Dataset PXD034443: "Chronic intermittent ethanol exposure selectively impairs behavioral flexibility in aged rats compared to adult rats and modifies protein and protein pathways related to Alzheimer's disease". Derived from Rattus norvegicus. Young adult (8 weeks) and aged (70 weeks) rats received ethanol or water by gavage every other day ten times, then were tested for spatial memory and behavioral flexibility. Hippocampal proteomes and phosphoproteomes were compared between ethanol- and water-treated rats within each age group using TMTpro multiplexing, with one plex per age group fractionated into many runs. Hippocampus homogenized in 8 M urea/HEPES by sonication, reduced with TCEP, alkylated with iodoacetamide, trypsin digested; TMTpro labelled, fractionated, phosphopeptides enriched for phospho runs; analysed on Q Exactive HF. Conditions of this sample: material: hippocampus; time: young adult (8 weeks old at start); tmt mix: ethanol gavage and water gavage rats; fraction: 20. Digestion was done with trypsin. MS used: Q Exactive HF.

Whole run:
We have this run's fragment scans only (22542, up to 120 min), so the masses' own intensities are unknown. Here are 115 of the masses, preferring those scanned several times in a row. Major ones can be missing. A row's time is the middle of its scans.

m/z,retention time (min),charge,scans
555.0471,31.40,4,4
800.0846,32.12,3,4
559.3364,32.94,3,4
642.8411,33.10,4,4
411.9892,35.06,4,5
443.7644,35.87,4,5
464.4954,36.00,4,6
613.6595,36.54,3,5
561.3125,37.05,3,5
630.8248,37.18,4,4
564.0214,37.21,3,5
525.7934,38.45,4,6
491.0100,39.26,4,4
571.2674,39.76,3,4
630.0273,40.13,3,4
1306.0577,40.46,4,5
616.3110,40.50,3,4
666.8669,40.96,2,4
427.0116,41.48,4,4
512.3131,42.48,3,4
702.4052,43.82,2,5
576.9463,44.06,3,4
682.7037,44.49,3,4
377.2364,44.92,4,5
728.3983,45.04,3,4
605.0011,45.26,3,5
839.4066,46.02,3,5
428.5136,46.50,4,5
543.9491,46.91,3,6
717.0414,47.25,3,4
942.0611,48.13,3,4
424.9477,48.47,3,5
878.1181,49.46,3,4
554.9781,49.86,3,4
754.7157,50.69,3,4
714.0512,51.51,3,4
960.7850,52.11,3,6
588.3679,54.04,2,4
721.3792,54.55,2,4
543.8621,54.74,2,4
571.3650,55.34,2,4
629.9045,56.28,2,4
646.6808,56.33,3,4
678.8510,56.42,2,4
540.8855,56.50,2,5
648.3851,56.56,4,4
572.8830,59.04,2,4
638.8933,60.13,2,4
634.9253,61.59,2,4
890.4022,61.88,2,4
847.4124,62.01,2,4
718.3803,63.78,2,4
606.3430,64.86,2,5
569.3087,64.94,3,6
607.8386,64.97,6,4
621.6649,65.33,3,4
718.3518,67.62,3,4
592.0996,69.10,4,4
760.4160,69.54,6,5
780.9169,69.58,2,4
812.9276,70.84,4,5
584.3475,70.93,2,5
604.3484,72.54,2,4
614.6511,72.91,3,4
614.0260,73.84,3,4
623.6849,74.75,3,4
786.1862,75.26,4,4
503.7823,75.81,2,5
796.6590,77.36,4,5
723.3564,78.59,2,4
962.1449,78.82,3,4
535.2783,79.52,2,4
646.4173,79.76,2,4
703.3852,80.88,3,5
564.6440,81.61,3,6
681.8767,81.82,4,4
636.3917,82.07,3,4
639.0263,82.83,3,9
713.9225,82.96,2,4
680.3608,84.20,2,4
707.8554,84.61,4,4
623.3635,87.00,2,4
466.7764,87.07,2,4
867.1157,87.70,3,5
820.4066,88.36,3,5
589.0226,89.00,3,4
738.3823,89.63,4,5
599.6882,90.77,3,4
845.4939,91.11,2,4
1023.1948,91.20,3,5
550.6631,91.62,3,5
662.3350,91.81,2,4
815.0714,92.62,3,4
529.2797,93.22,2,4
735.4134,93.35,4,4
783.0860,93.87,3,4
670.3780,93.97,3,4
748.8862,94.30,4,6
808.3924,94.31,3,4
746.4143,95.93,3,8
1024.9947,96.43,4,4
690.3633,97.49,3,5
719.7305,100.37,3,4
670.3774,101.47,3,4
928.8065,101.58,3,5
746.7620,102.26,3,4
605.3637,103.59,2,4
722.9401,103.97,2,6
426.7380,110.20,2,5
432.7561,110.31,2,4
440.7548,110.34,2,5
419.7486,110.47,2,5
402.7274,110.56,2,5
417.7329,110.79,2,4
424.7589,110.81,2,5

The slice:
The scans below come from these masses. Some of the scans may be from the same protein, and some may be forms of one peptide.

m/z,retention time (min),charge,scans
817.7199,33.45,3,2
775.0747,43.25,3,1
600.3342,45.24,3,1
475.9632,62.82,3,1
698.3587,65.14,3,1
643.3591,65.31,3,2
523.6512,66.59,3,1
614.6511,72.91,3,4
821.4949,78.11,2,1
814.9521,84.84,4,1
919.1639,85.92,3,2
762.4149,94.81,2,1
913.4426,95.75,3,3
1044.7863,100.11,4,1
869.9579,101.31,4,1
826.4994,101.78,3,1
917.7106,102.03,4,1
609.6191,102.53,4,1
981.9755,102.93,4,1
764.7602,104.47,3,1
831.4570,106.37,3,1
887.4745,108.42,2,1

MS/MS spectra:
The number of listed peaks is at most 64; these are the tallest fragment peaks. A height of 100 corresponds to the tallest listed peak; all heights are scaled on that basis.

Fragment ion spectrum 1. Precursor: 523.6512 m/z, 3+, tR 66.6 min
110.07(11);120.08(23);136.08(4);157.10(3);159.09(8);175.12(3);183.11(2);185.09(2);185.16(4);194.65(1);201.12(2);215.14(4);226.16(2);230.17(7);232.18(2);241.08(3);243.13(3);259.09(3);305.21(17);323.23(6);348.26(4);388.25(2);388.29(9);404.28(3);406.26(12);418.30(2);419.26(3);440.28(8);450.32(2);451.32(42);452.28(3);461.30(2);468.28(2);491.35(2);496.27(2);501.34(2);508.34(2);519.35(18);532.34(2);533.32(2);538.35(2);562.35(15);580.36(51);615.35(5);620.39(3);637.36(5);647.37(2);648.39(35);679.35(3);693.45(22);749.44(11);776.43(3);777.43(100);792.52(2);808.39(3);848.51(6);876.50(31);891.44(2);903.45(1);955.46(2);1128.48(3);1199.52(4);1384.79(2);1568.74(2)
Annotation: 451.32 = y1 | 226.16 = y1++ | 580.36 = y2 | 693.45 = y3 | 792.52 = y4 | 406.26 = b1 | 519.35 = b2 | 648.39 = b3 | 777.43 = b4 | 876.50 = b5 | 562.35 = y2-H2O | 501.34 = b2-H2O | 491.35 = a2 | 620.39 = a3 | 749.44 = a4 | 848.51 = a5 | 215.14 = int IE-CO | 241.08 = int EE-H2O | 243.13 = int IE | 259.09 = int EE | 305.21 = cleaved tag
Call: [TMTpro]-TIEEVIEK[TMTpro] (prob. 0.90) / [TMTpro]-TLEEVLEK[TMTpro] (prob. 0.05)
The I/L forms fit the peaks equally well.

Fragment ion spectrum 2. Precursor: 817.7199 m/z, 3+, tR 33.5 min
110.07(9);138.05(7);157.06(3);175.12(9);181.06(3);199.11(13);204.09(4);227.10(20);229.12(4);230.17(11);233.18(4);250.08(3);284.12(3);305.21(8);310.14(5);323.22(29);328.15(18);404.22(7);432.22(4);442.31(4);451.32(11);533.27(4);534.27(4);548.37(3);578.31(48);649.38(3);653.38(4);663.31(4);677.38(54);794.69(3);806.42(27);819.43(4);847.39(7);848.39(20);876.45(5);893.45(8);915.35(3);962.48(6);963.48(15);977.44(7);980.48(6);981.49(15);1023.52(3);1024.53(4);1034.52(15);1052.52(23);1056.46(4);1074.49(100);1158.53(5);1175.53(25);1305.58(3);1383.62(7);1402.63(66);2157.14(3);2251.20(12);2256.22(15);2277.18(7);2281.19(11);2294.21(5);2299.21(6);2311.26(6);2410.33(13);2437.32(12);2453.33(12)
Annotation: 175.12 = y1 | 432.22 = y4 | 533.27 = y5 | 847.39 = y8 | 578.31 = b3 | 677.38 = b4 | 806.42 = b5 | 893.45 = b6 | 980.48 = b7 | 1056.46 = y10-NH3 | 962.48 = b7-H2O | 649.38 = a4 | 284.12 = int PEG | 310.14 = int PET-H2O | 328.15 = int PET | 305.21 = cleaved tag
Call: [TMTpro]-SGEVESSAPETPEGQETGAER (prob. 0.90)

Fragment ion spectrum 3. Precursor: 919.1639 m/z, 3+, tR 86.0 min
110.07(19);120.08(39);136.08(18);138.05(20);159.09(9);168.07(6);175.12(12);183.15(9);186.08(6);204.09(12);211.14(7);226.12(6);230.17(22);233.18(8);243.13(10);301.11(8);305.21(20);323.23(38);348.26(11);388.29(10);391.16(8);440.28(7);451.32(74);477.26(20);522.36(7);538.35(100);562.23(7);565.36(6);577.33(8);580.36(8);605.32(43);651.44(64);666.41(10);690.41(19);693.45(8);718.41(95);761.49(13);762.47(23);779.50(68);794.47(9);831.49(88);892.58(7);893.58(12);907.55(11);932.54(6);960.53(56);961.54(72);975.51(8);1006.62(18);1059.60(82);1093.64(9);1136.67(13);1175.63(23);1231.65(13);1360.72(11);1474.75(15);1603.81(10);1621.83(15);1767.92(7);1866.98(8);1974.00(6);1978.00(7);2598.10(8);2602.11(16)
Annotation: 451.32 = y1 | 538.35 = y2 | 651.44 = y3 | 779.50 = y4 | 892.58 = y5 | 1006.62 = y6 | 477.26 = b2 | 605.32 = b3 | 718.41 = b4 | 831.49 = b5 | 960.53 = b6 | 1059.60 = b7 | 1231.65 = b9 | 761.49 = y4-H2O | 762.47 = y4-NH3 | 577.33 = a3 | 690.41 = a4 | 932.54 = a6 | 243.13 = int LE | 301.11 = int N[Deamidated]GQ | 391.16 = int NFE | 120.08 = imm. F | 305.21 = cleaved tag
Call: [TMTpro]-GDQILEVN[Deamidated]GQNFENIQLSK[TMTpro] (prob. 0.90)

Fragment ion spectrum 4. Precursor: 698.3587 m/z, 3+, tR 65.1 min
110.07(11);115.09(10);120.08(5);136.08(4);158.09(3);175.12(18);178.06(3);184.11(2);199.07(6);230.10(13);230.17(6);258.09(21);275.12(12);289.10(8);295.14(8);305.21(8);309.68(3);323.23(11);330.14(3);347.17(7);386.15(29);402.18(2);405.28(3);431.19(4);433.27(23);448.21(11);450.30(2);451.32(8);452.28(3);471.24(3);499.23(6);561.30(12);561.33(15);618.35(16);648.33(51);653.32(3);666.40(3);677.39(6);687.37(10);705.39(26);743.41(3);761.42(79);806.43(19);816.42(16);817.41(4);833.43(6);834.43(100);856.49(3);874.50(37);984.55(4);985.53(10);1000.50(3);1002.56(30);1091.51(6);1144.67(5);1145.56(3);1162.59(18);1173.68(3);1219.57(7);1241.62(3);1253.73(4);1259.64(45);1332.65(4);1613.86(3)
Annotation: 175.12 = y1 | 347.17 = y3 | 448.21 = y4 | 561.30 = y5 | 648.33 = y6 | 761.42 = y7 | 874.50 = y8 | 1002.56 = y9 | 1162.59 = y10 | 1259.64 = y11 | 433.27 = b1 | 561.33 = b2 | 618.35 = b3 | 705.39 = b4 | 834.43 = b5 | 1091.51 = b7 | 1219.57 = b8 | 1332.65 = b9 | 158.09 = y1-NH3 | 330.14 = y3-NH3 | 431.19 = y4-NH3 | 743.41 = y7-H2O | 856.49 = y8-H2O | 984.55 = y9-H2O | 985.53 = y9-NH3 | 1145.56 = y10-NH3 | 687.37 = b4-H2O | 816.42 = b5-H2O | 817.41 = b5-NH3 | 405.28 = a1 | 677.39 = a4 | 806.43 = a5 | 230.10 = int PC[Carbamidomethyl]-CO | 258.09 = int PC[Carbamidomethyl] | 289.10 = int C[Carbamidomethyl]Q | 386.15 = int PC[Carbamidomethyl]Q | 402.18 = int C[Carbamidomethyl]QI | 499.23 = int PC[Carbamidomethyl]QI | 305.21 = cleaved tag
Call: [TMTpro]-QQGSEPC[Carbamidomethyl]QILSLTGDR (prob. 0.99)

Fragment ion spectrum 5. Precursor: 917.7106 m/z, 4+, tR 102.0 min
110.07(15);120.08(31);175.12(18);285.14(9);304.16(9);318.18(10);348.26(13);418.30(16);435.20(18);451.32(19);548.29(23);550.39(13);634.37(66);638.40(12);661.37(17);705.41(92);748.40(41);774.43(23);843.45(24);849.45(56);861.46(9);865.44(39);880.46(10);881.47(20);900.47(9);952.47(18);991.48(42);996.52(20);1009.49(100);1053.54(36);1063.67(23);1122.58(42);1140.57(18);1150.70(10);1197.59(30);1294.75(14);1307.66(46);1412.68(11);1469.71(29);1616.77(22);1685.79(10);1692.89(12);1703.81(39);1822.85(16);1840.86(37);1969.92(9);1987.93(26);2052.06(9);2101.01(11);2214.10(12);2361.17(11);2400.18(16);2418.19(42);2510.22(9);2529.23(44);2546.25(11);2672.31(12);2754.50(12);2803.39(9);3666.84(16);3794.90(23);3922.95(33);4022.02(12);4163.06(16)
Annotation: 175.12 = y1 | 304.16 = y2 | 435.20 = y3 | 548.29 = y4 | 661.37 = y5 | 748.40 = y6 | 849.45 = y7 | 996.52 = y8 | 1053.54 = y9 | 1140.57 = y10 | 1197.59 = y11 | 1412.68 = y14 | 1469.71 = y15 | 1616.77 = y16 | 1703.81 = y17 | 1840.86 = y18 | 1987.93 = y19 | 2101.01 = y20 | 2214.10 = y21 | 2361.17 = y22 | 2418.19 = y23 | 2546.25 = y24 | 2803.39 = y27 | 418.30 = b1 | 634.37 = b3 | 705.41 = b4 | 865.44 = b5 | 952.47 = b6 | 1009.49 = b7 | 1122.58 = b8 | 1307.66 = b10 | 2052.06 = b16 | 2672.31 = b24 | 1685.79 = y17-H2O | 1822.85 = y18-H2O | 1969.92 = y19-H2O | 2400.18 = y23-H2O | 2529.23 = y24-NH3 | 991.48 = b7-H2O | 285.14 = int FH | 318.18 = int GFL | 110.07 = imm. H | 120.08 = imm. F
Call: [TMTpro]-LTDAC[Carbamidomethyl]SGLQGFLIFHSFGGGTGSGFTSLLMER (prob. 0.99)

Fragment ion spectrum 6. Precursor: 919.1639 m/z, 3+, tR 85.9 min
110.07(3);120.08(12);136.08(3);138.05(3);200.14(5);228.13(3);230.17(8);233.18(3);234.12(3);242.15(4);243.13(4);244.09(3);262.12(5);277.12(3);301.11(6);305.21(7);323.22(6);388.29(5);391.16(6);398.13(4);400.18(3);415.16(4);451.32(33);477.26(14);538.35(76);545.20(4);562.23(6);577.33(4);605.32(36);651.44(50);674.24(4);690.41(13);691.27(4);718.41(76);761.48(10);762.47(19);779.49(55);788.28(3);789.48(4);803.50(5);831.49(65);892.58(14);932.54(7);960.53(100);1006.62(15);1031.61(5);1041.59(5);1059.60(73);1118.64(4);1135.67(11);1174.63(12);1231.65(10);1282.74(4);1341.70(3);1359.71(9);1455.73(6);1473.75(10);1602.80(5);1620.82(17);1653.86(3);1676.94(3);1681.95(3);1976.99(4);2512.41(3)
Same precursor as scan 3 and at about the same time. Recurring here: that scan's b7, b9, y1, y2, y3, y4, y5 and y6.
Annotation: 451.32 = y1 | 538.35 = y2 | 651.44 = y3 | 779.49 = y4 | 892.58 = y5 | 1006.62 = y6 | 1135.67 = y7 | 1282.74 = y8 | 477.26 = b2 | 605.32 = b3 | 718.41 = b4 | 831.49 = b5 | 960.53 = b6 | 1059.60 = b7 | 1174.63 = b8 | 1231.65 = b9 | 1359.71 = b10 | 1473.75 = b11 | 1620.82 = b12 | 1976.99 = b15 | 761.48 = y4-H2O | 762.47 = y4-NH3 | 1118.64 = y7-NH3 | 1041.59 = b7-H2O | 1341.70 = b10-H2O | 1455.73 = b11-H2O | 1602.80 = b12-H2O | 577.33 = a3 | 690.41 = a4 | 803.50 = a5 | 932.54 = a6 | 1031.61 = a7 | 200.14 = int NI-CO | 228.13 = int NI | 234.12 = int NF-CO | 242.15 = int QI | 243.13 = int LE | 244.09 = int DQ | 262.12 = int NF | 277.12 = int FE | 301.11 = int N[Deamidated]GQ | 391.16 = int NFE | 400.18 = int VN[Deamidated]GQ | 415.16 = int N[Deamidated]GQN | 120.08 = imm. F | 305.21 = cleaved tag
Call: [TMTpro]-GDQILEVN[Deamidated]GQNFENIQLSK[TMTpro] (prob. 0.99)

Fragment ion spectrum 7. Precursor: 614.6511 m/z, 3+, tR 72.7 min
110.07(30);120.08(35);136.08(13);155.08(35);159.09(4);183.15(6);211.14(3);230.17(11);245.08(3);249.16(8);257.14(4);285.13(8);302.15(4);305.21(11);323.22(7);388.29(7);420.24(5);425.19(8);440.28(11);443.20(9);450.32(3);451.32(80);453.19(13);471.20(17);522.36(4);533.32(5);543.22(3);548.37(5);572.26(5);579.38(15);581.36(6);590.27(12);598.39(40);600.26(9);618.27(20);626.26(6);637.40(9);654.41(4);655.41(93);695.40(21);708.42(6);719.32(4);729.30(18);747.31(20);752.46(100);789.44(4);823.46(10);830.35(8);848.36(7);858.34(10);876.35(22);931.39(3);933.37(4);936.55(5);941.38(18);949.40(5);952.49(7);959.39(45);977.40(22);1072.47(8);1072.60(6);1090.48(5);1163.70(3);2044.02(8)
Annotation: 451.32 = y1 | 598.39 = y2 | 655.41 = y3 | 752.46 = y4 | 471.20 = b4 | 618.27 = b5 | 747.31 = b6 | 876.35 = b7 | 977.40 = b8 | 1090.48 = b9 | 581.36 = y2-NH3 | 637.40 = y3-H2O | 453.19 = b4-H2O | 600.26 = b5-H2O | 729.30 = b6-H2O | 858.34 = b7-H2O | 959.39 = b8-H2O | 1072.47 = b9-H2O | 443.20 = a4 | 590.27 = a5 | 719.32 = a6 | 848.36 = a7 | 949.40 = a8 | 155.08 = int PG | 183.15 = int LP-CO | 211.14 = int LP | 257.14 = int FH-CO | 285.13 = int FH | 302.15 = int PGF | 543.22 = int HFEE | 110.07 = imm. H | 120.08 = imm. F | 305.21 = cleaved tag
Call: EGFHFEETLPGFK[TMTpro] (prob. 0.99)

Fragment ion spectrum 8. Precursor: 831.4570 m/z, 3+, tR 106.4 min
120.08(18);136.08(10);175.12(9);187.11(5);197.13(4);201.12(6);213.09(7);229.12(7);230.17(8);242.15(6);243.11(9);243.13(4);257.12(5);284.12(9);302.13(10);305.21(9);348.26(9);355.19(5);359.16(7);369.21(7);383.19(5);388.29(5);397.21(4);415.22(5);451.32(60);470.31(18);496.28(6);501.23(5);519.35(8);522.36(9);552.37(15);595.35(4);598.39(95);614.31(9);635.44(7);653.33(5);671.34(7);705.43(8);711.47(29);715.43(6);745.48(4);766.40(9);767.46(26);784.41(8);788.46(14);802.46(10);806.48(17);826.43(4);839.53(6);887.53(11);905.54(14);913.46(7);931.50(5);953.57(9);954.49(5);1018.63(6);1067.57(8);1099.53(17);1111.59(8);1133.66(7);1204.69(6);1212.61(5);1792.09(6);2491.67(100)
Annotation: 175.12 = y1 | 470.31 = y4 | 519.35 = b2 | 705.43 = b3 | 806.48 = b4 | 905.54 = b5 | 1018.63 = b6 | 1133.66 = b7 | 1204.69 = b8 | 1111.59 = y9-CH4SO | 788.46 = b4-H2O | 887.53 = b5-H2O | 305.21 = cleaved tag
Call: [TMTpro]-TLWTVLDAIDQM[Oxidation]W[Oxidation]LPVVR (prob. 0.70) / none of these (prob. 0.30)

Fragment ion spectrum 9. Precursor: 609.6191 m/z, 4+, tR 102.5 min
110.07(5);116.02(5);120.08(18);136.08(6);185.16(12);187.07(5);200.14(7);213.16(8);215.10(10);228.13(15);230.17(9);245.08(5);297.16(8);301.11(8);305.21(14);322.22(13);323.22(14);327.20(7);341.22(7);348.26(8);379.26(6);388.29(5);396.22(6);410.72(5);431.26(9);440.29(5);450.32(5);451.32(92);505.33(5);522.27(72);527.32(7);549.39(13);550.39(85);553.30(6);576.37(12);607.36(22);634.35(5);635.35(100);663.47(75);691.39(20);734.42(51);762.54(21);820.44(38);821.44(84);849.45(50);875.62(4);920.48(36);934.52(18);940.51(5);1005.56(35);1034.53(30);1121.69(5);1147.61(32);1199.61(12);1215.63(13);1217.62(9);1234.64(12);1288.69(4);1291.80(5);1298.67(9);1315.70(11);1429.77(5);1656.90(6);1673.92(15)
Annotation: 451.32 = y1 | 550.39 = y2 | 663.47 = y3 | 762.54 = y4 | 875.62 = y5 | 522.27 = b2 | 635.35 = b3 | 734.42 = b4 | 849.45 = b5 | 920.48 = b6 | 1034.53 = b7 | 1147.61 = b8 | 1234.64 = b9 | 1673.92 = b13 | 1217.62 = b9-NH3 | 1315.70 = b10-H2O | 1429.77 = b11-NH3 | 1656.90 = b13-NH3 | 607.36 = a3 | 185.16 = int IV-CO | 187.07 = int DA | 200.14 = int NL-CO | 213.16 = int IV | 215.10 = int VD | 228.13 = int NL | 301.11 = int DAN | 327.20 = int VLN | 341.22 = int LNL | 440.29 = int VLNL | 305.21 = cleaved tag
Call: [TMTpro]-GC[Carbamidomethyl]IVDANLSVLNLVIVK[TMTpro] (prob. 0.99)

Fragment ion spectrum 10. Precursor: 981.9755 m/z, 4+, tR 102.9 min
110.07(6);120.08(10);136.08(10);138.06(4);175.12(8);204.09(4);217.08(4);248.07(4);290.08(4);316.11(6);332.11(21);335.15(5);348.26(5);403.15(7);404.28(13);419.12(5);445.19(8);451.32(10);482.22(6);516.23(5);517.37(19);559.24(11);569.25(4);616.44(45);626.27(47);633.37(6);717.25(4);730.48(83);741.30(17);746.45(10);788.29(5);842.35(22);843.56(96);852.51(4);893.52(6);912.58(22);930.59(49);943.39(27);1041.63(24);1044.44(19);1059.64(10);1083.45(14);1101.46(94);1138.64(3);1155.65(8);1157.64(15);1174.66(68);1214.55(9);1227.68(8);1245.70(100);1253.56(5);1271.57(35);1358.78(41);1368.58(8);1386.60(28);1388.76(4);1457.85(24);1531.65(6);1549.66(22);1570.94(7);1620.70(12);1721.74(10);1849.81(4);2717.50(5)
Annotation: 175.12 = y1 | 335.15 = y2 | 482.22 = y3 | 569.25 = y4 | 626.27 = y5 | 741.30 = y6 | 842.35 = y7 | 943.39 = y8 | 1044.44 = y9 | 1101.46 = y10 | 1214.55 = y11 | 1271.57 = y12 | 404.28 = b1 | 517.37 = b2 | 616.44 = b3 | 730.48 = b4 | 843.56 = b5 | 930.59 = b6 | 1059.64 = b7 | 1174.66 = b8 | 1245.70 = b9 | 1358.78 = b10 | 1457.85 = b11 | 1570.94 = b12 | 1083.45 = y10-H2O | 1253.56 = y12-H2O | 1368.58 = y13-NH3 | 1531.65 = y14-NH3 | 912.58 = b6-H2O | 1041.63 = b7-H2O | 1157.64 = b8-NH3 | 1227.68 = b9-H2O | 217.08 = int SE | 248.07 = int SC[Carbamidomethyl] | 290.08 = int C[Carbamidomethyl]E | 316.11 = int EDA | 332.11 = int SED | 403.15 = int SEDA | 419.12 = int C[Carbamidomethyl]EE | 445.19 = int LSED | 120.08 = imm. F | 136.08 = imm. Y
Call: [TMTpro]-VLVNLSEDALVLSC[Carbamidomethyl]EEGATAYNGIGTTTN[Deamidated]GSFC[Carbamidomethyl]R as its M+1 isotope (prob. 0.90)

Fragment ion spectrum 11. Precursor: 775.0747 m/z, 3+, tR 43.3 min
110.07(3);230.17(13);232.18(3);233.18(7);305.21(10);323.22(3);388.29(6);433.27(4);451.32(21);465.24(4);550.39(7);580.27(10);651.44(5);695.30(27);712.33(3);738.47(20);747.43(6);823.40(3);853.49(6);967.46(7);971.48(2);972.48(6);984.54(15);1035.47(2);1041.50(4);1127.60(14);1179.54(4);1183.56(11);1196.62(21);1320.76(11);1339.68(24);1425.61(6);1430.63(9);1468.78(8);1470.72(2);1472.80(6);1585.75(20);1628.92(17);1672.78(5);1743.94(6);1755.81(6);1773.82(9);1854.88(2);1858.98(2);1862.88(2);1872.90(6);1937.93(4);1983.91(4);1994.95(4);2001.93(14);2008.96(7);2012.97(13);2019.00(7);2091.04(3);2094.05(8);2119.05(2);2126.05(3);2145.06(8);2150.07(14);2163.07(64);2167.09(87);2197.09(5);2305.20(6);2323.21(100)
Annotation: 451.32 = y1 | 550.39 = y2 | 651.44 = y3 | 738.47 = y4 | 853.49 = y5 | 984.54 = y6 | 1196.62 = y8 | 1628.92 = y9 | 1743.94 = y10 | 1858.98 = y11 | 465.24 = b1 | 580.27 = b2 | 695.30 = b3 | 1127.60 = b4 | 1339.68 = b6 | 1470.72 = b7 | 1585.75 = b8 | 1672.78 = b9 | 1773.82 = b10 | 1872.90 = b11 | 1755.81 = b10-H2O | 1854.88 = b11-H2O | 2323.21 = prec | 305.21 = cleaved tag
Call: [TMTpro]-C[Carbamidomethyl]DDK[TMTpro]PDMDSTVK[TMTpro] (prob. 0.99)

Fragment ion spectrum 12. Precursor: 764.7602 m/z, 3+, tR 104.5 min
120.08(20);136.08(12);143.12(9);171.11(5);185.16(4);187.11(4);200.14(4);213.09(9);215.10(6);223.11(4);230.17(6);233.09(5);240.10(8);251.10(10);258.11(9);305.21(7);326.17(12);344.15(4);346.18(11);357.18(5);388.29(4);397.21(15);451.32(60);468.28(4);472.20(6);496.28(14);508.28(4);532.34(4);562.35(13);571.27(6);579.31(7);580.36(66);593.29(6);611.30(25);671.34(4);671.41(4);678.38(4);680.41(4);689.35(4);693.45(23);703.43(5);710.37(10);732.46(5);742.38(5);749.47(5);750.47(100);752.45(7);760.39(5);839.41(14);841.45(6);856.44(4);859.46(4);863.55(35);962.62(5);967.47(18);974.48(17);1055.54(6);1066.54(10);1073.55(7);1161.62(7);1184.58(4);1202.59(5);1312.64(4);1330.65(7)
Annotation: 451.32 = y1 | 580.36 = y2 | 693.45 = y3 | 750.47 = y4 | 863.55 = y5 | 962.62 = y6 | 251.10 = b2 | 689.35 = b6 | 760.39 = b7 | 859.46 = b8 | 974.48 = b9 | 1073.55 = b10 | 1202.59 = b11 | 1330.65 = b12 | 562.35 = y2-H2O | 732.46 = y4-H2O | 233.09 = b2-H2O | 346.18 = b3-H2O | 671.34 = b6-H2O | 742.38 = b7-H2O | 841.45 = b8-H2O | 1055.54 = b10-H2O | 1184.58 = b11-H2O | 1312.64 = b12-H2O | 223.11 = a2 | 143.12 = int AV-CO | 171.11 = int AV | 187.11 = int VD-CO | 213.09 = int PD | 215.10 = int VD | 240.10 = int EQ-H2O | 258.11 = int EQ | 326.17 = int IPD | 344.15 = int DVE | 357.18 = int VEQ | 397.21 = int PDLA | 472.20 = int DVEQ | 496.28 = int PDLAV | 611.30 = int PDLAVD | 136.08 = imm. Y | 305.21 = cleaved tag
Call: YSIPDLAVDVEQVIGLEK[TMTpro] (prob. 0.99)

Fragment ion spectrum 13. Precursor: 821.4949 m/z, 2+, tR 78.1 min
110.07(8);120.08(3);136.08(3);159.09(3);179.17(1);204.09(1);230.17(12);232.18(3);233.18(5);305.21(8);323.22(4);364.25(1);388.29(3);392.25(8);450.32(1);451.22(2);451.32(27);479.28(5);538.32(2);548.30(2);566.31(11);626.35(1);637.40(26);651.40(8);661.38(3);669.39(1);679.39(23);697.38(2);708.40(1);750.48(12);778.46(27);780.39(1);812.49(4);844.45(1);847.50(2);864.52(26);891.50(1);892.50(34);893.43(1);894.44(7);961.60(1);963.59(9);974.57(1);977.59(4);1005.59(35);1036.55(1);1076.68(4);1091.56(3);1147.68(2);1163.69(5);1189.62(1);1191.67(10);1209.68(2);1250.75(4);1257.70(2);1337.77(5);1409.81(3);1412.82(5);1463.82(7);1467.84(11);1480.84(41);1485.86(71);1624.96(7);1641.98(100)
Annotation: 451.32 = y1 | 637.40 = y2 | 750.48 = y3 | 864.52 = y4 | 963.59 = y5 | 1076.68 = y6 | 1250.75 = y8 | 392.25 = b1 | 479.28 = b2 | 566.31 = b3 | 679.39 = b4 | 778.46 = b5 | 892.50 = b6 | 1005.59 = b7 | 1191.67 = b8 | 847.50 = y4-NH3 | 548.30 = b3-H2O | 661.38 = b4-H2O | 364.25 = a1 | 538.32 = a3 | 651.40 = a4 | 977.59 = a7 | 812.49 = prec-H2O++ | 1641.98 = prec | 159.09 = imm. W | 305.21 = cleaved tag
Call: [TMTpro]-SSSLVNLWK[TMTpro] (prob. 0.99)

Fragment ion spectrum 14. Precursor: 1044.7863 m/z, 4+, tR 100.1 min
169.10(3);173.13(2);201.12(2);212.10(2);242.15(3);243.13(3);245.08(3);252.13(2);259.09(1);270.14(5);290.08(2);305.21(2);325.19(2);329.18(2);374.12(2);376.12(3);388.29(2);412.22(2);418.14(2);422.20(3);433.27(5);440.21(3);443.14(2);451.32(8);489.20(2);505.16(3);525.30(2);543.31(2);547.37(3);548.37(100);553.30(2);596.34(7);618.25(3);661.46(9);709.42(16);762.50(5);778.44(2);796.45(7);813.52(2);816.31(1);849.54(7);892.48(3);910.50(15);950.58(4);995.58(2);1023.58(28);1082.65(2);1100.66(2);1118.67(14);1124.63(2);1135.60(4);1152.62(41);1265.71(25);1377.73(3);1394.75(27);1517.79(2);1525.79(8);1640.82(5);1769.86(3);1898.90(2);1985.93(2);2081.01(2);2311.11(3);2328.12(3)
Annotation: 451.32 = y1 | 548.37 = y2 | 661.46 = y3 | 762.50 = y4 | 849.54 = y5 | 950.58 = y6 | 1118.67 = y8 | 433.27 = b1 | 596.34 = b2 | 709.42 = b3 | 796.45 = b4 | 910.50 = b5 | 1023.58 = b6 | 1152.62 = b7 | 1265.71 = b8 | 1394.75 = b9 | 1525.79 = b10 | 1640.82 = b11 | 1769.86 = b12 | 1898.90 = b13 | 1985.93 = b14 | 2328.12 = b17 | 1100.66 = y8-H2O | 1517.79 = y11-H2O | 778.44 = b4-H2O | 892.48 = b5-H2O | 1135.60 = b7-NH3 | 1377.73 = b9-NH3 | 2081.01 = b15-H2O | 2311.11 = b17-NH3 | 995.58 = a6 | 1124.63 = a7 | 169.10 = int PA | 173.13 = int LS-CO | 201.12 = int LS | 242.15 = int LQ | 243.13 = int LE | 245.08 = int DE | 252.13 = int PAT-H2O | 259.09 = int EE | 270.14 = int PAT | 290.08 = int C[Carbamidomethyl]E | 329.18 = int SLQ | 374.12 = int DEE | 376.12 = int EMD | 418.14 = int QC[Carbamidomethyl]E | 489.20 = int LEMD | 505.16 = int EMDE | 305.21 = cleaved tag
Call: [TMTpro]-QYLSNLELEMDEESLQTLSLQC[Carbamidomethyl]EPATSTLPK[TMTpro] (prob. 0.99)

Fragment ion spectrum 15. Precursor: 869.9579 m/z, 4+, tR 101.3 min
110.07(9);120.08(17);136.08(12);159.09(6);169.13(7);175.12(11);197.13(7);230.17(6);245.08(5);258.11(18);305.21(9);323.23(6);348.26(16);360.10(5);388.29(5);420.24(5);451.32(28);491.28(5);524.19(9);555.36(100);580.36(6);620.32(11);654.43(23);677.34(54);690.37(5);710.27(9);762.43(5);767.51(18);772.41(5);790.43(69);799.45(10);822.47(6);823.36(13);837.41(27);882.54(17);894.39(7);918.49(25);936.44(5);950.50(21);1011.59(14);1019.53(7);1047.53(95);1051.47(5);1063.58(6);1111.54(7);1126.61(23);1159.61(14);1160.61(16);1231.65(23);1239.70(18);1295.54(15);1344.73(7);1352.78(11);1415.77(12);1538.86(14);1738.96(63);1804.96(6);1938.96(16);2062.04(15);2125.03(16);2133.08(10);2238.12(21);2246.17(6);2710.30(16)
Annotation: 175.12 = y1 | 555.36 = y5 | 654.43 = y6 | 767.51 = y7 | 882.54 = y8 | 1011.59 = y9 | 1126.61 = y10 | 1239.70 = y11 | 1352.78 = y12 | 1538.86 = y13 | 1804.96 = y15 | 2062.04 = y17 | 2133.08 = y18 | 2246.17 = y19 | 420.24 = b1 | 491.28 = b2 | 620.32 = b3 | 677.34 = b4 | 790.43 = b5 | 918.49 = b6 | 1047.53 = b7 | 1160.61 = b8 | 1231.65 = b9 | 1344.73 = b10 | 1415.77 = b11 | 1938.96 = b15 | 2125.03 = b16 | 2238.12 = b17 | 2710.30 = b21 | 772.41 = b5-H2O | 762.43 = a5 | 1019.53 = a7 | 1159.61 = prec+++ | 169.13 = int VP-CO | 197.13 = int VP | 245.08 = int DE | 258.11 = int QE | 360.10 = int DED | 524.19 = int PC[Carbamidomethyl]HE | 710.27 = int PC[Carbamidomethyl]HEW | 823.36 = int PC[Carbamidomethyl]HEWL | 110.07 = imm. H | 159.09 = imm. W | 305.21 = cleaved tag
Call: [TMTpro]-DAEGLQELALAPC[Carbamidomethyl]HEWLLDEDLVPVLAR (prob. 0.99)

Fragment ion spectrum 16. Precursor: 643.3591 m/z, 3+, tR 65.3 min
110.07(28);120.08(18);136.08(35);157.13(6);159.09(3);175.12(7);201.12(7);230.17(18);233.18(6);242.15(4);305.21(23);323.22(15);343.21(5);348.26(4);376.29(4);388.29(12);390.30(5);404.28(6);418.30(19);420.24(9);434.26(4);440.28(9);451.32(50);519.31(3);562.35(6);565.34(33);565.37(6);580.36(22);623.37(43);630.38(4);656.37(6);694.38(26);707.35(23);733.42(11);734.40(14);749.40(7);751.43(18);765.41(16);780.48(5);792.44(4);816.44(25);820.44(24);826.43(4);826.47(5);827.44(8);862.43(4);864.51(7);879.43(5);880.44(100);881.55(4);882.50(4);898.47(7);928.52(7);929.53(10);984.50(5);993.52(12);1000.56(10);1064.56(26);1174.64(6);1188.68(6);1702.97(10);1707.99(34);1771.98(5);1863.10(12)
Annotation: 451.32 = y1 | 623.37 = y3 | 751.43 = y4 | 864.51 = y5 | 418.30 = b1 | 565.34 = b2 | 694.38 = b3 | 765.41 = b4 | 880.44 = b5 | 993.52 = b6 | 1064.56 = b7 | 733.42 = y4-H2O | 734.40 = y4-NH3 | 630.38 = b3-CH4SO | 816.44 = b5-CH4SO | 862.43 = b5-H2O | 929.53 = b6-CH4SO | 1000.56 = b7-CH4SO | 390.30 = a1 | 242.15 = int IQ | 305.21 = cleaved tag
Call: [TMTpro]-LM[Oxidation]EADIAIQGDK[TMTpro] (prob. 0.99)

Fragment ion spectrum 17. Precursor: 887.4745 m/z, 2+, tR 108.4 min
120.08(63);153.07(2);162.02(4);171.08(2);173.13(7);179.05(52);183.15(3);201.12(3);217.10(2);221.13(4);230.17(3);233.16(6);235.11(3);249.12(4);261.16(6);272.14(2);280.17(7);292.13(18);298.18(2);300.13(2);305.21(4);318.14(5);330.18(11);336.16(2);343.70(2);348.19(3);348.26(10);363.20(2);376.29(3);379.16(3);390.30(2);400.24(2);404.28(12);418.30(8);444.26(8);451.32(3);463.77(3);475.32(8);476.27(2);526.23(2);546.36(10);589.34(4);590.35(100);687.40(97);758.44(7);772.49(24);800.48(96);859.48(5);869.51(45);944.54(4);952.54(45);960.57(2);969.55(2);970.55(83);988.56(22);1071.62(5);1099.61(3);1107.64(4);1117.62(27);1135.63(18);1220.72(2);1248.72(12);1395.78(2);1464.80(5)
Annotation: 179.05 = y1 | 292.13 = y2 | 379.16 = y3 | 526.23 = y4 | 404.28 = b1 | 475.32 = b2 | 590.35 = b3 | 687.40 = b4 | 800.48 = b5 | 988.56 = b7 | 1135.63 = b8 | 1248.72 = b9 | 1395.78 = b10 | 869.51 = b6-H2O | 970.55 = b7-H2O | 1117.62 = b8-H2O | 1464.80 = b11-H2O | 376.29 = a1 | 772.49 = a5 | 960.57 = a7 | 1107.64 = a8 | 1220.72 = a9 | 173.13 = int IS-CO | 201.12 = int IS | 217.10 = int FS-H2O | 221.13 = int TF-CO | 233.16 = int FL-CO | 235.11 = int FS | 249.12 = int TF | 261.16 = int FL | 280.17 = int PIS-H2O | 298.18 = int PIS | 318.14 = int STF-H2O | 330.18 = int LFS-H2O | 336.16 = int STF | 348.19 = int LFS | 120.08 = imm. F | 305.21 = cleaved tag
Call: [TMTpro]-VADPISTFLFSIC[Carbamidomethyl] (prob. 0.99)

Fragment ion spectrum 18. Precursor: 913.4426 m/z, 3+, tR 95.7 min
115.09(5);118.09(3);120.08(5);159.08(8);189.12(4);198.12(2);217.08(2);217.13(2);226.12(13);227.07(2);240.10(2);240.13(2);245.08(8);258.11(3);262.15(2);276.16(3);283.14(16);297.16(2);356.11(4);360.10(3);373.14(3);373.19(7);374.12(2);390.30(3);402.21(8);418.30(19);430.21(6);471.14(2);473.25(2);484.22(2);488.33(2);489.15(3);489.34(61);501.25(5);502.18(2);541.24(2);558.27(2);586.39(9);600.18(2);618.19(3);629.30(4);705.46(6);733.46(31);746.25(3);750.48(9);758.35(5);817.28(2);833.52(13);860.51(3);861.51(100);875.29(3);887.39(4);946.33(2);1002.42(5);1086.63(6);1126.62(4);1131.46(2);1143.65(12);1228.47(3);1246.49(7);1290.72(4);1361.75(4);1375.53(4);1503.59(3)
Annotation: 118.09 = y1 | 189.12 = y2 | 276.16 = y3 | 418.30 = b1 | 489.34 = b2 | 586.39 = b3 | 733.46 = b4 | 861.51 = b5 | 1086.63 = b7 | 1143.65 = b8 | 1290.72 = b9 | 1361.75 = b10 | 1126.62 = b8-NH3 | 390.30 = a1 | 705.46 = a4 | 833.52 = a5 | 159.08 = int SA | 198.12 = int QP-CO | 217.08 = int ED-CO | 226.12 = int QP | 227.07 = int ED-H2O | 240.10 = int EQ-H2O | 245.08 = int ED | 258.11 = int EQ | 283.14 = int PQG | 356.11 = int EED-H2O | 360.10 = int DED | 373.14 = int DEQ | 373.19 = int PFQ | 374.12 = int EED | 430.21 = int PQGF | 489.15 = int EDED | 501.25 = int FQPQ | 502.18 = int EDEQ | 558.27 = int PQGFAG | 120.08 = imm. F
Call: [TMTpro]-LAPFQPQGFAGAEEDEDEQVSAV (prob. 0.99)

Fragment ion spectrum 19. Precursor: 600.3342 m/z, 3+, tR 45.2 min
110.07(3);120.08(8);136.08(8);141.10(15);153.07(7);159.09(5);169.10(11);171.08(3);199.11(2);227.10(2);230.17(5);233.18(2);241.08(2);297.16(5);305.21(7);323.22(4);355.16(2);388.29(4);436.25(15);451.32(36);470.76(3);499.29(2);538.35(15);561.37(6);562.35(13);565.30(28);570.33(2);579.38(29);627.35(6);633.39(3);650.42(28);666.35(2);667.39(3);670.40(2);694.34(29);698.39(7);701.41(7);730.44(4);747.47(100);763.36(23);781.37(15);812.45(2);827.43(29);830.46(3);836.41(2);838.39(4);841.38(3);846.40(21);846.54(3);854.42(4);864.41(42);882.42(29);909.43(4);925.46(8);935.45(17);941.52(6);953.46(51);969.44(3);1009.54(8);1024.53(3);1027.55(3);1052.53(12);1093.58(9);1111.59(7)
Annotation: 451.32 = y1 | 579.38 = y2 | 650.42 = y3 | 747.47 = y4 | 846.54 = y5 | 436.25 = b1 | 565.30 = b2 | 694.34 = b3 | 781.37 = b4 | 882.42 = b5 | 953.46 = b6 | 1052.53 = b7 | 561.37 = y2-H2O | 562.35 = y2-NH3 | 633.39 = y3-NH3 | 730.44 = y4-NH3 | 763.36 = b4-H2O | 864.41 = b5-H2O | 935.45 = b6-H2O | 666.35 = a3 | 854.42 = a5 | 925.46 = a6 | 1024.53 = a7 | 141.10 = int PA-CO | 169.10 = int PA | 297.16 = int PAQ | 305.21 = cleaved tag
Call: [TMTpro]-MEESTAVPAQK[TMTpro] (prob. 0.99)

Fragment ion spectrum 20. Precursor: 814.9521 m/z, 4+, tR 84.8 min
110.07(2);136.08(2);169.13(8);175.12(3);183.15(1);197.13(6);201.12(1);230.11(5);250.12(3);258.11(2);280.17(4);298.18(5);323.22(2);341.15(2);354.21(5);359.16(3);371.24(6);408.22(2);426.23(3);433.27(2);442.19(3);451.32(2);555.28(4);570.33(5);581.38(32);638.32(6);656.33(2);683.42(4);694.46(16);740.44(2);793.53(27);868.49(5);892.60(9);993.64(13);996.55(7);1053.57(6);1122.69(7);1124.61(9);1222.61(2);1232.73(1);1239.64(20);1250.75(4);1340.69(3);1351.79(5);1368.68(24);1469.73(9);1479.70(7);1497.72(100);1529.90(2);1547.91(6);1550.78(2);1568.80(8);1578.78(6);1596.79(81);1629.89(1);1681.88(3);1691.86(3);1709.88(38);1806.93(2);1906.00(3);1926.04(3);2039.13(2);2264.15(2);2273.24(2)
Annotation: 175.12 = y1 | 371.24 = y3 | 581.38 = y5 | 694.46 = y6 | 793.53 = y7 | 892.60 = y8 | 993.64 = y9 | 1122.69 = y10 | 1250.75 = y11 | 1351.79 = y12 | 1547.91 = y14 | 433.27 = b1 | 570.33 = b2 | 683.42 = b3 | 740.44 = b4 | 868.49 = b5 | 996.55 = b6 | 1053.57 = b7 | 1124.61 = b8 | 1239.64 = b9 | 1368.68 = b10 | 1497.72 = b11 | 1596.79 = b12 | 1709.88 = b13 | 1806.93 = b14 | 1906.00 = b15 | 2264.15 = b18 | 354.21 = y3-NH3 | 1232.73 = y11-H2O | 1529.90 = y14-H2O | 426.23 = b5-NH3++ | 1222.61 = b9-NH3 | 1479.70 = b11-H2O | 1578.78 = b12-H2O | 1691.86 = b13-H2O | 1340.69 = a10 | 1469.73 = a11 | 1568.80 = a12 | 1681.88 = a13 | 169.13 = int PV-CO | 197.13 = int PV | 201.12 = int VT | 230.11 = int TQ | 258.11 = int QE | 280.17 = int PVT-H2O | 298.18 = int PVT | 341.15 = int TQE-H2O | 359.16 = int TQE | 555.28 = int PVTQE | 656.33 = int PVTQET | 110.07 = imm. H
Call: [TMTpro]-QHLGQQGADEEVIPVTQETVVLPIPVR (prob. 0.99)

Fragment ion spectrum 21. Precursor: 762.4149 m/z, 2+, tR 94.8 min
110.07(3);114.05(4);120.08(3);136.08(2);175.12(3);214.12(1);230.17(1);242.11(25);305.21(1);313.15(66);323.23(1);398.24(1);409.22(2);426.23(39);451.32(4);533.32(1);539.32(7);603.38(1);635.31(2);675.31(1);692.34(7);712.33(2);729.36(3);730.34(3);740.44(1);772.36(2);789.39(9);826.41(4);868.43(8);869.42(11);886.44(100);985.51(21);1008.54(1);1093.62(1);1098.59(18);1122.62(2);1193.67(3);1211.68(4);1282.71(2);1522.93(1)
Annotation: 175.12 = y1 | 409.22 = y3 | 635.31 = y5 | 692.34 = y6 | 789.39 = y7 | 886.44 = y8 | 985.51 = y9 | 1098.59 = y10 | 1211.68 = y11 | 1282.71 = y12 | 114.05 = b1 | 242.11 = b2 | 313.15 = b3 | 426.23 = b4 | 539.32 = b5 | 675.31 = y6-NH3 | 772.36 = y7-NH3 | 868.43 = y8-H2O | 869.42 = y8-NH3 | 1193.67 = y11-H2O | 214.12 = a2 | 398.24 = a4 | 120.08 = imm. F
Call: [Acetyl]-AQALLVPPGPESFR (prob. 0.99)

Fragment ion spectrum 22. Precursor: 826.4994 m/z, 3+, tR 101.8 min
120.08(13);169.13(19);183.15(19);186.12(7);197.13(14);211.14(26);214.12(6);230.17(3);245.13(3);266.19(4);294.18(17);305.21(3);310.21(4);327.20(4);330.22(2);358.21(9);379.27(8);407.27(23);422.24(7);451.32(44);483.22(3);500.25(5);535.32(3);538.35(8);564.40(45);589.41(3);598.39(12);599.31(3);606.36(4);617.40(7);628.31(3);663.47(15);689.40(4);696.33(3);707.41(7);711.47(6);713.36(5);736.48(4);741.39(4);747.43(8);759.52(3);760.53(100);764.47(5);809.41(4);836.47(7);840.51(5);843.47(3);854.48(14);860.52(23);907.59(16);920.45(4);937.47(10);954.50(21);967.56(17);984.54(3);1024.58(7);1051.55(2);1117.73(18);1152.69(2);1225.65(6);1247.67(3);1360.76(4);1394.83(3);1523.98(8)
Annotation: 451.32 = y1 | 564.40 = y2 | 663.47 = y3 | 760.53 = y4 | 907.59 = y5 | 1117.73 = y7 | 1523.98 = y11 | 214.12 = b2 | 327.20 = b3 | 599.31 = b6 | 713.36 = b7 | 954.50 = b9 | 1051.55 = b10 | 1247.67 = b12 | 1360.76 = b13 | 696.33 = b7-NH3 | 809.41 = b8-NH3 | 937.47 = b9-NH3 | 186.12 = a2 | 169.13 = int PV-CO | 183.15 = int IP-CO | 197.13 = int PV | 211.14 = int IP | 245.13 = int FP | 294.18 = int PPV | 310.21 = int PVI | 358.21 = int PLF | 407.27 = int PPVI | 422.24 = int QPPV | 617.40 = int PPVIPL | 120.08 = imm. F | 305.21 = cleaved tag
Call: NVLSGQNLQPPVIPLFPVIK[TMTpro] (prob. 0.99)

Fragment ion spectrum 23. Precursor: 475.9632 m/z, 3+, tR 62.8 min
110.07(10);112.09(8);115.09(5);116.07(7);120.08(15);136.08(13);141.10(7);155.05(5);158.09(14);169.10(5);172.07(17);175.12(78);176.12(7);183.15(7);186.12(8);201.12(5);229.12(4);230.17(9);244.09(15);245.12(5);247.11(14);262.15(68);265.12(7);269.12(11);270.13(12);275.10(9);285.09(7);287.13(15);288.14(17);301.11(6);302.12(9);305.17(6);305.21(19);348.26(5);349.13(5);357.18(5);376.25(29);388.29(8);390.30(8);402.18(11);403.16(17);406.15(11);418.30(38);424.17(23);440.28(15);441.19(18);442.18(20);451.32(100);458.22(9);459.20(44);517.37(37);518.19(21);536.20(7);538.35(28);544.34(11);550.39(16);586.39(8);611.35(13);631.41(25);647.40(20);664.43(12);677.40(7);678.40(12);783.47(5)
Annotation: 451.32 = y1 | 611.35 = y2 | 418.30 = b1 | 517.37 = b2 | 631.41 = b3 | 390.30 = a1 | 459.20 = int NLAC[Carbamidomethyl] | 305.21 = cleaved tag
Call: [TMTpro]-IVNLAC[Carbamidomethyl]K[TMTpro] (prob. 0.90)

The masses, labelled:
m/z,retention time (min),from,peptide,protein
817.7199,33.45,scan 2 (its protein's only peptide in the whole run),[TMTpro]-SGEVESSAPETPEGQETGAER,Slc7a6os (rests on one peptide)
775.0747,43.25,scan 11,[TMTpro]-C[Carbamidomethyl]DDK[TMTpro]PDMDSTVK[TMTpro],Elp1
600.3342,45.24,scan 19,[TMTpro]-MEESTAVPAQK[TMTpro],Pitrm1
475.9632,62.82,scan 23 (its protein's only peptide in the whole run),[TMTpro]-IVNLAC[Carbamidomethyl]K[TMTpro],Agps (rests on one peptide)
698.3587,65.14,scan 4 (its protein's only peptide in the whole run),[TMTpro]-QQGSEPC[Carbamidomethyl]QILSLTGDR,Nup43 (rests on one peptide)
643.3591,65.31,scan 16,[TMTpro]-LM[Oxidation]EADIAIQGDK[TMTpro],Spectrin beta chain (A6HCB4)
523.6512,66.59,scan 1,[TMTpro]-TIEEVIEK[TMTpro],Pitrm1
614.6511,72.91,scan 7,EGFHFEETLPGFK[TMTpro],Pgm2l1
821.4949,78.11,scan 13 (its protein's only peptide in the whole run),[TMTpro]-SSSLVNLWK[TMTpro],Grm5 (rests on one peptide)
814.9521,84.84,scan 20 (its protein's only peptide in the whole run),[TMTpro]-QHLGQQGADEEVIPVTQETVVLPIPVR,RIKEN cDNA D430041D05 gene like (A0A8I6GJS5) (rests on one peptide)
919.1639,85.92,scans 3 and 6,[TMTpro]-GDQILEVN[Deamidated]GQNFENIQLSK[TMTpro],Rapgef2
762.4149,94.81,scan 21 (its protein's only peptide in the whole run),[Acetyl]-AQALLVPPGPESFR,Scn3a (rests on one peptide)
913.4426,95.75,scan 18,[TMTpro]-LAPFQPQGFAGAEEDEDEQVSAV,Rapgef2
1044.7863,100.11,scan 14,[TMTpro]-QYLSNLELEMDEESLQTLSLQC[Carbamidomethyl]EPATSTLPK[TMTpro],Rapgef2
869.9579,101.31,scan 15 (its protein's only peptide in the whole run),[TMTpro]-DAEGLQELALAPC[Carbamidomethyl]HEWLLDEDLVPVLAR,Fbxl15 (rests on one peptide)
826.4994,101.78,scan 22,NVLSGQNLQPPVIPLFPVIK[TMTpro],Rapgef2
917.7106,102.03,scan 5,[TMTpro]-LTDAC[Carbamidomethyl]SGLQGFLIFHSFGGGTGSGFTSLLMER,Tuba8
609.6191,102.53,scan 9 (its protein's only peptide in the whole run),[TMTpro]-GC[Carbamidomethyl]IVDANLSVLNLVIVK[TMTpro],Rps6 (rests on one peptide)
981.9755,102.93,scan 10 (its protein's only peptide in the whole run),[TMTpro]-VLVNLSEDALVLSC[Carbamidomethyl]EEGATAYNGIGTTTN[Deamidated]GSFC[Carbamidomethyl]R as its M+1 isotope,Sntb1 (rests on one peptide)
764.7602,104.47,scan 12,YSIPDLAVDVEQVIGLEK[TMTpro],Rapgef2
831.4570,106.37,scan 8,[TMTpro]-TLWTVLDAIDQM[Oxidation]W[Oxidation]LPVVR (uncertain),"Pgam1, if the peptide is right"
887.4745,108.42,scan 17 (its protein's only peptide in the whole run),[TMTpro]-VADPISTFLFSIC[Carbamidomethyl],Slc30a3 (rests on one peptide)

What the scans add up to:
- Scans 1 and 19: 2 peptides of Presequence protease, mitochondrial (Pitrm1, A0A0G2K6D5). These scans cover residues 290-300 and 410-417 of its 1035 residues.
- Scans 3, 6, 12, 14, 18 and 22: 5 peptides of Rap guanine nucleotide exchange factor 2 (Rapgef2, F1M386). These scans cover residues 430-448, 500-517, 855-874, 979-1009 and 1474-1496 of its 1496 residues.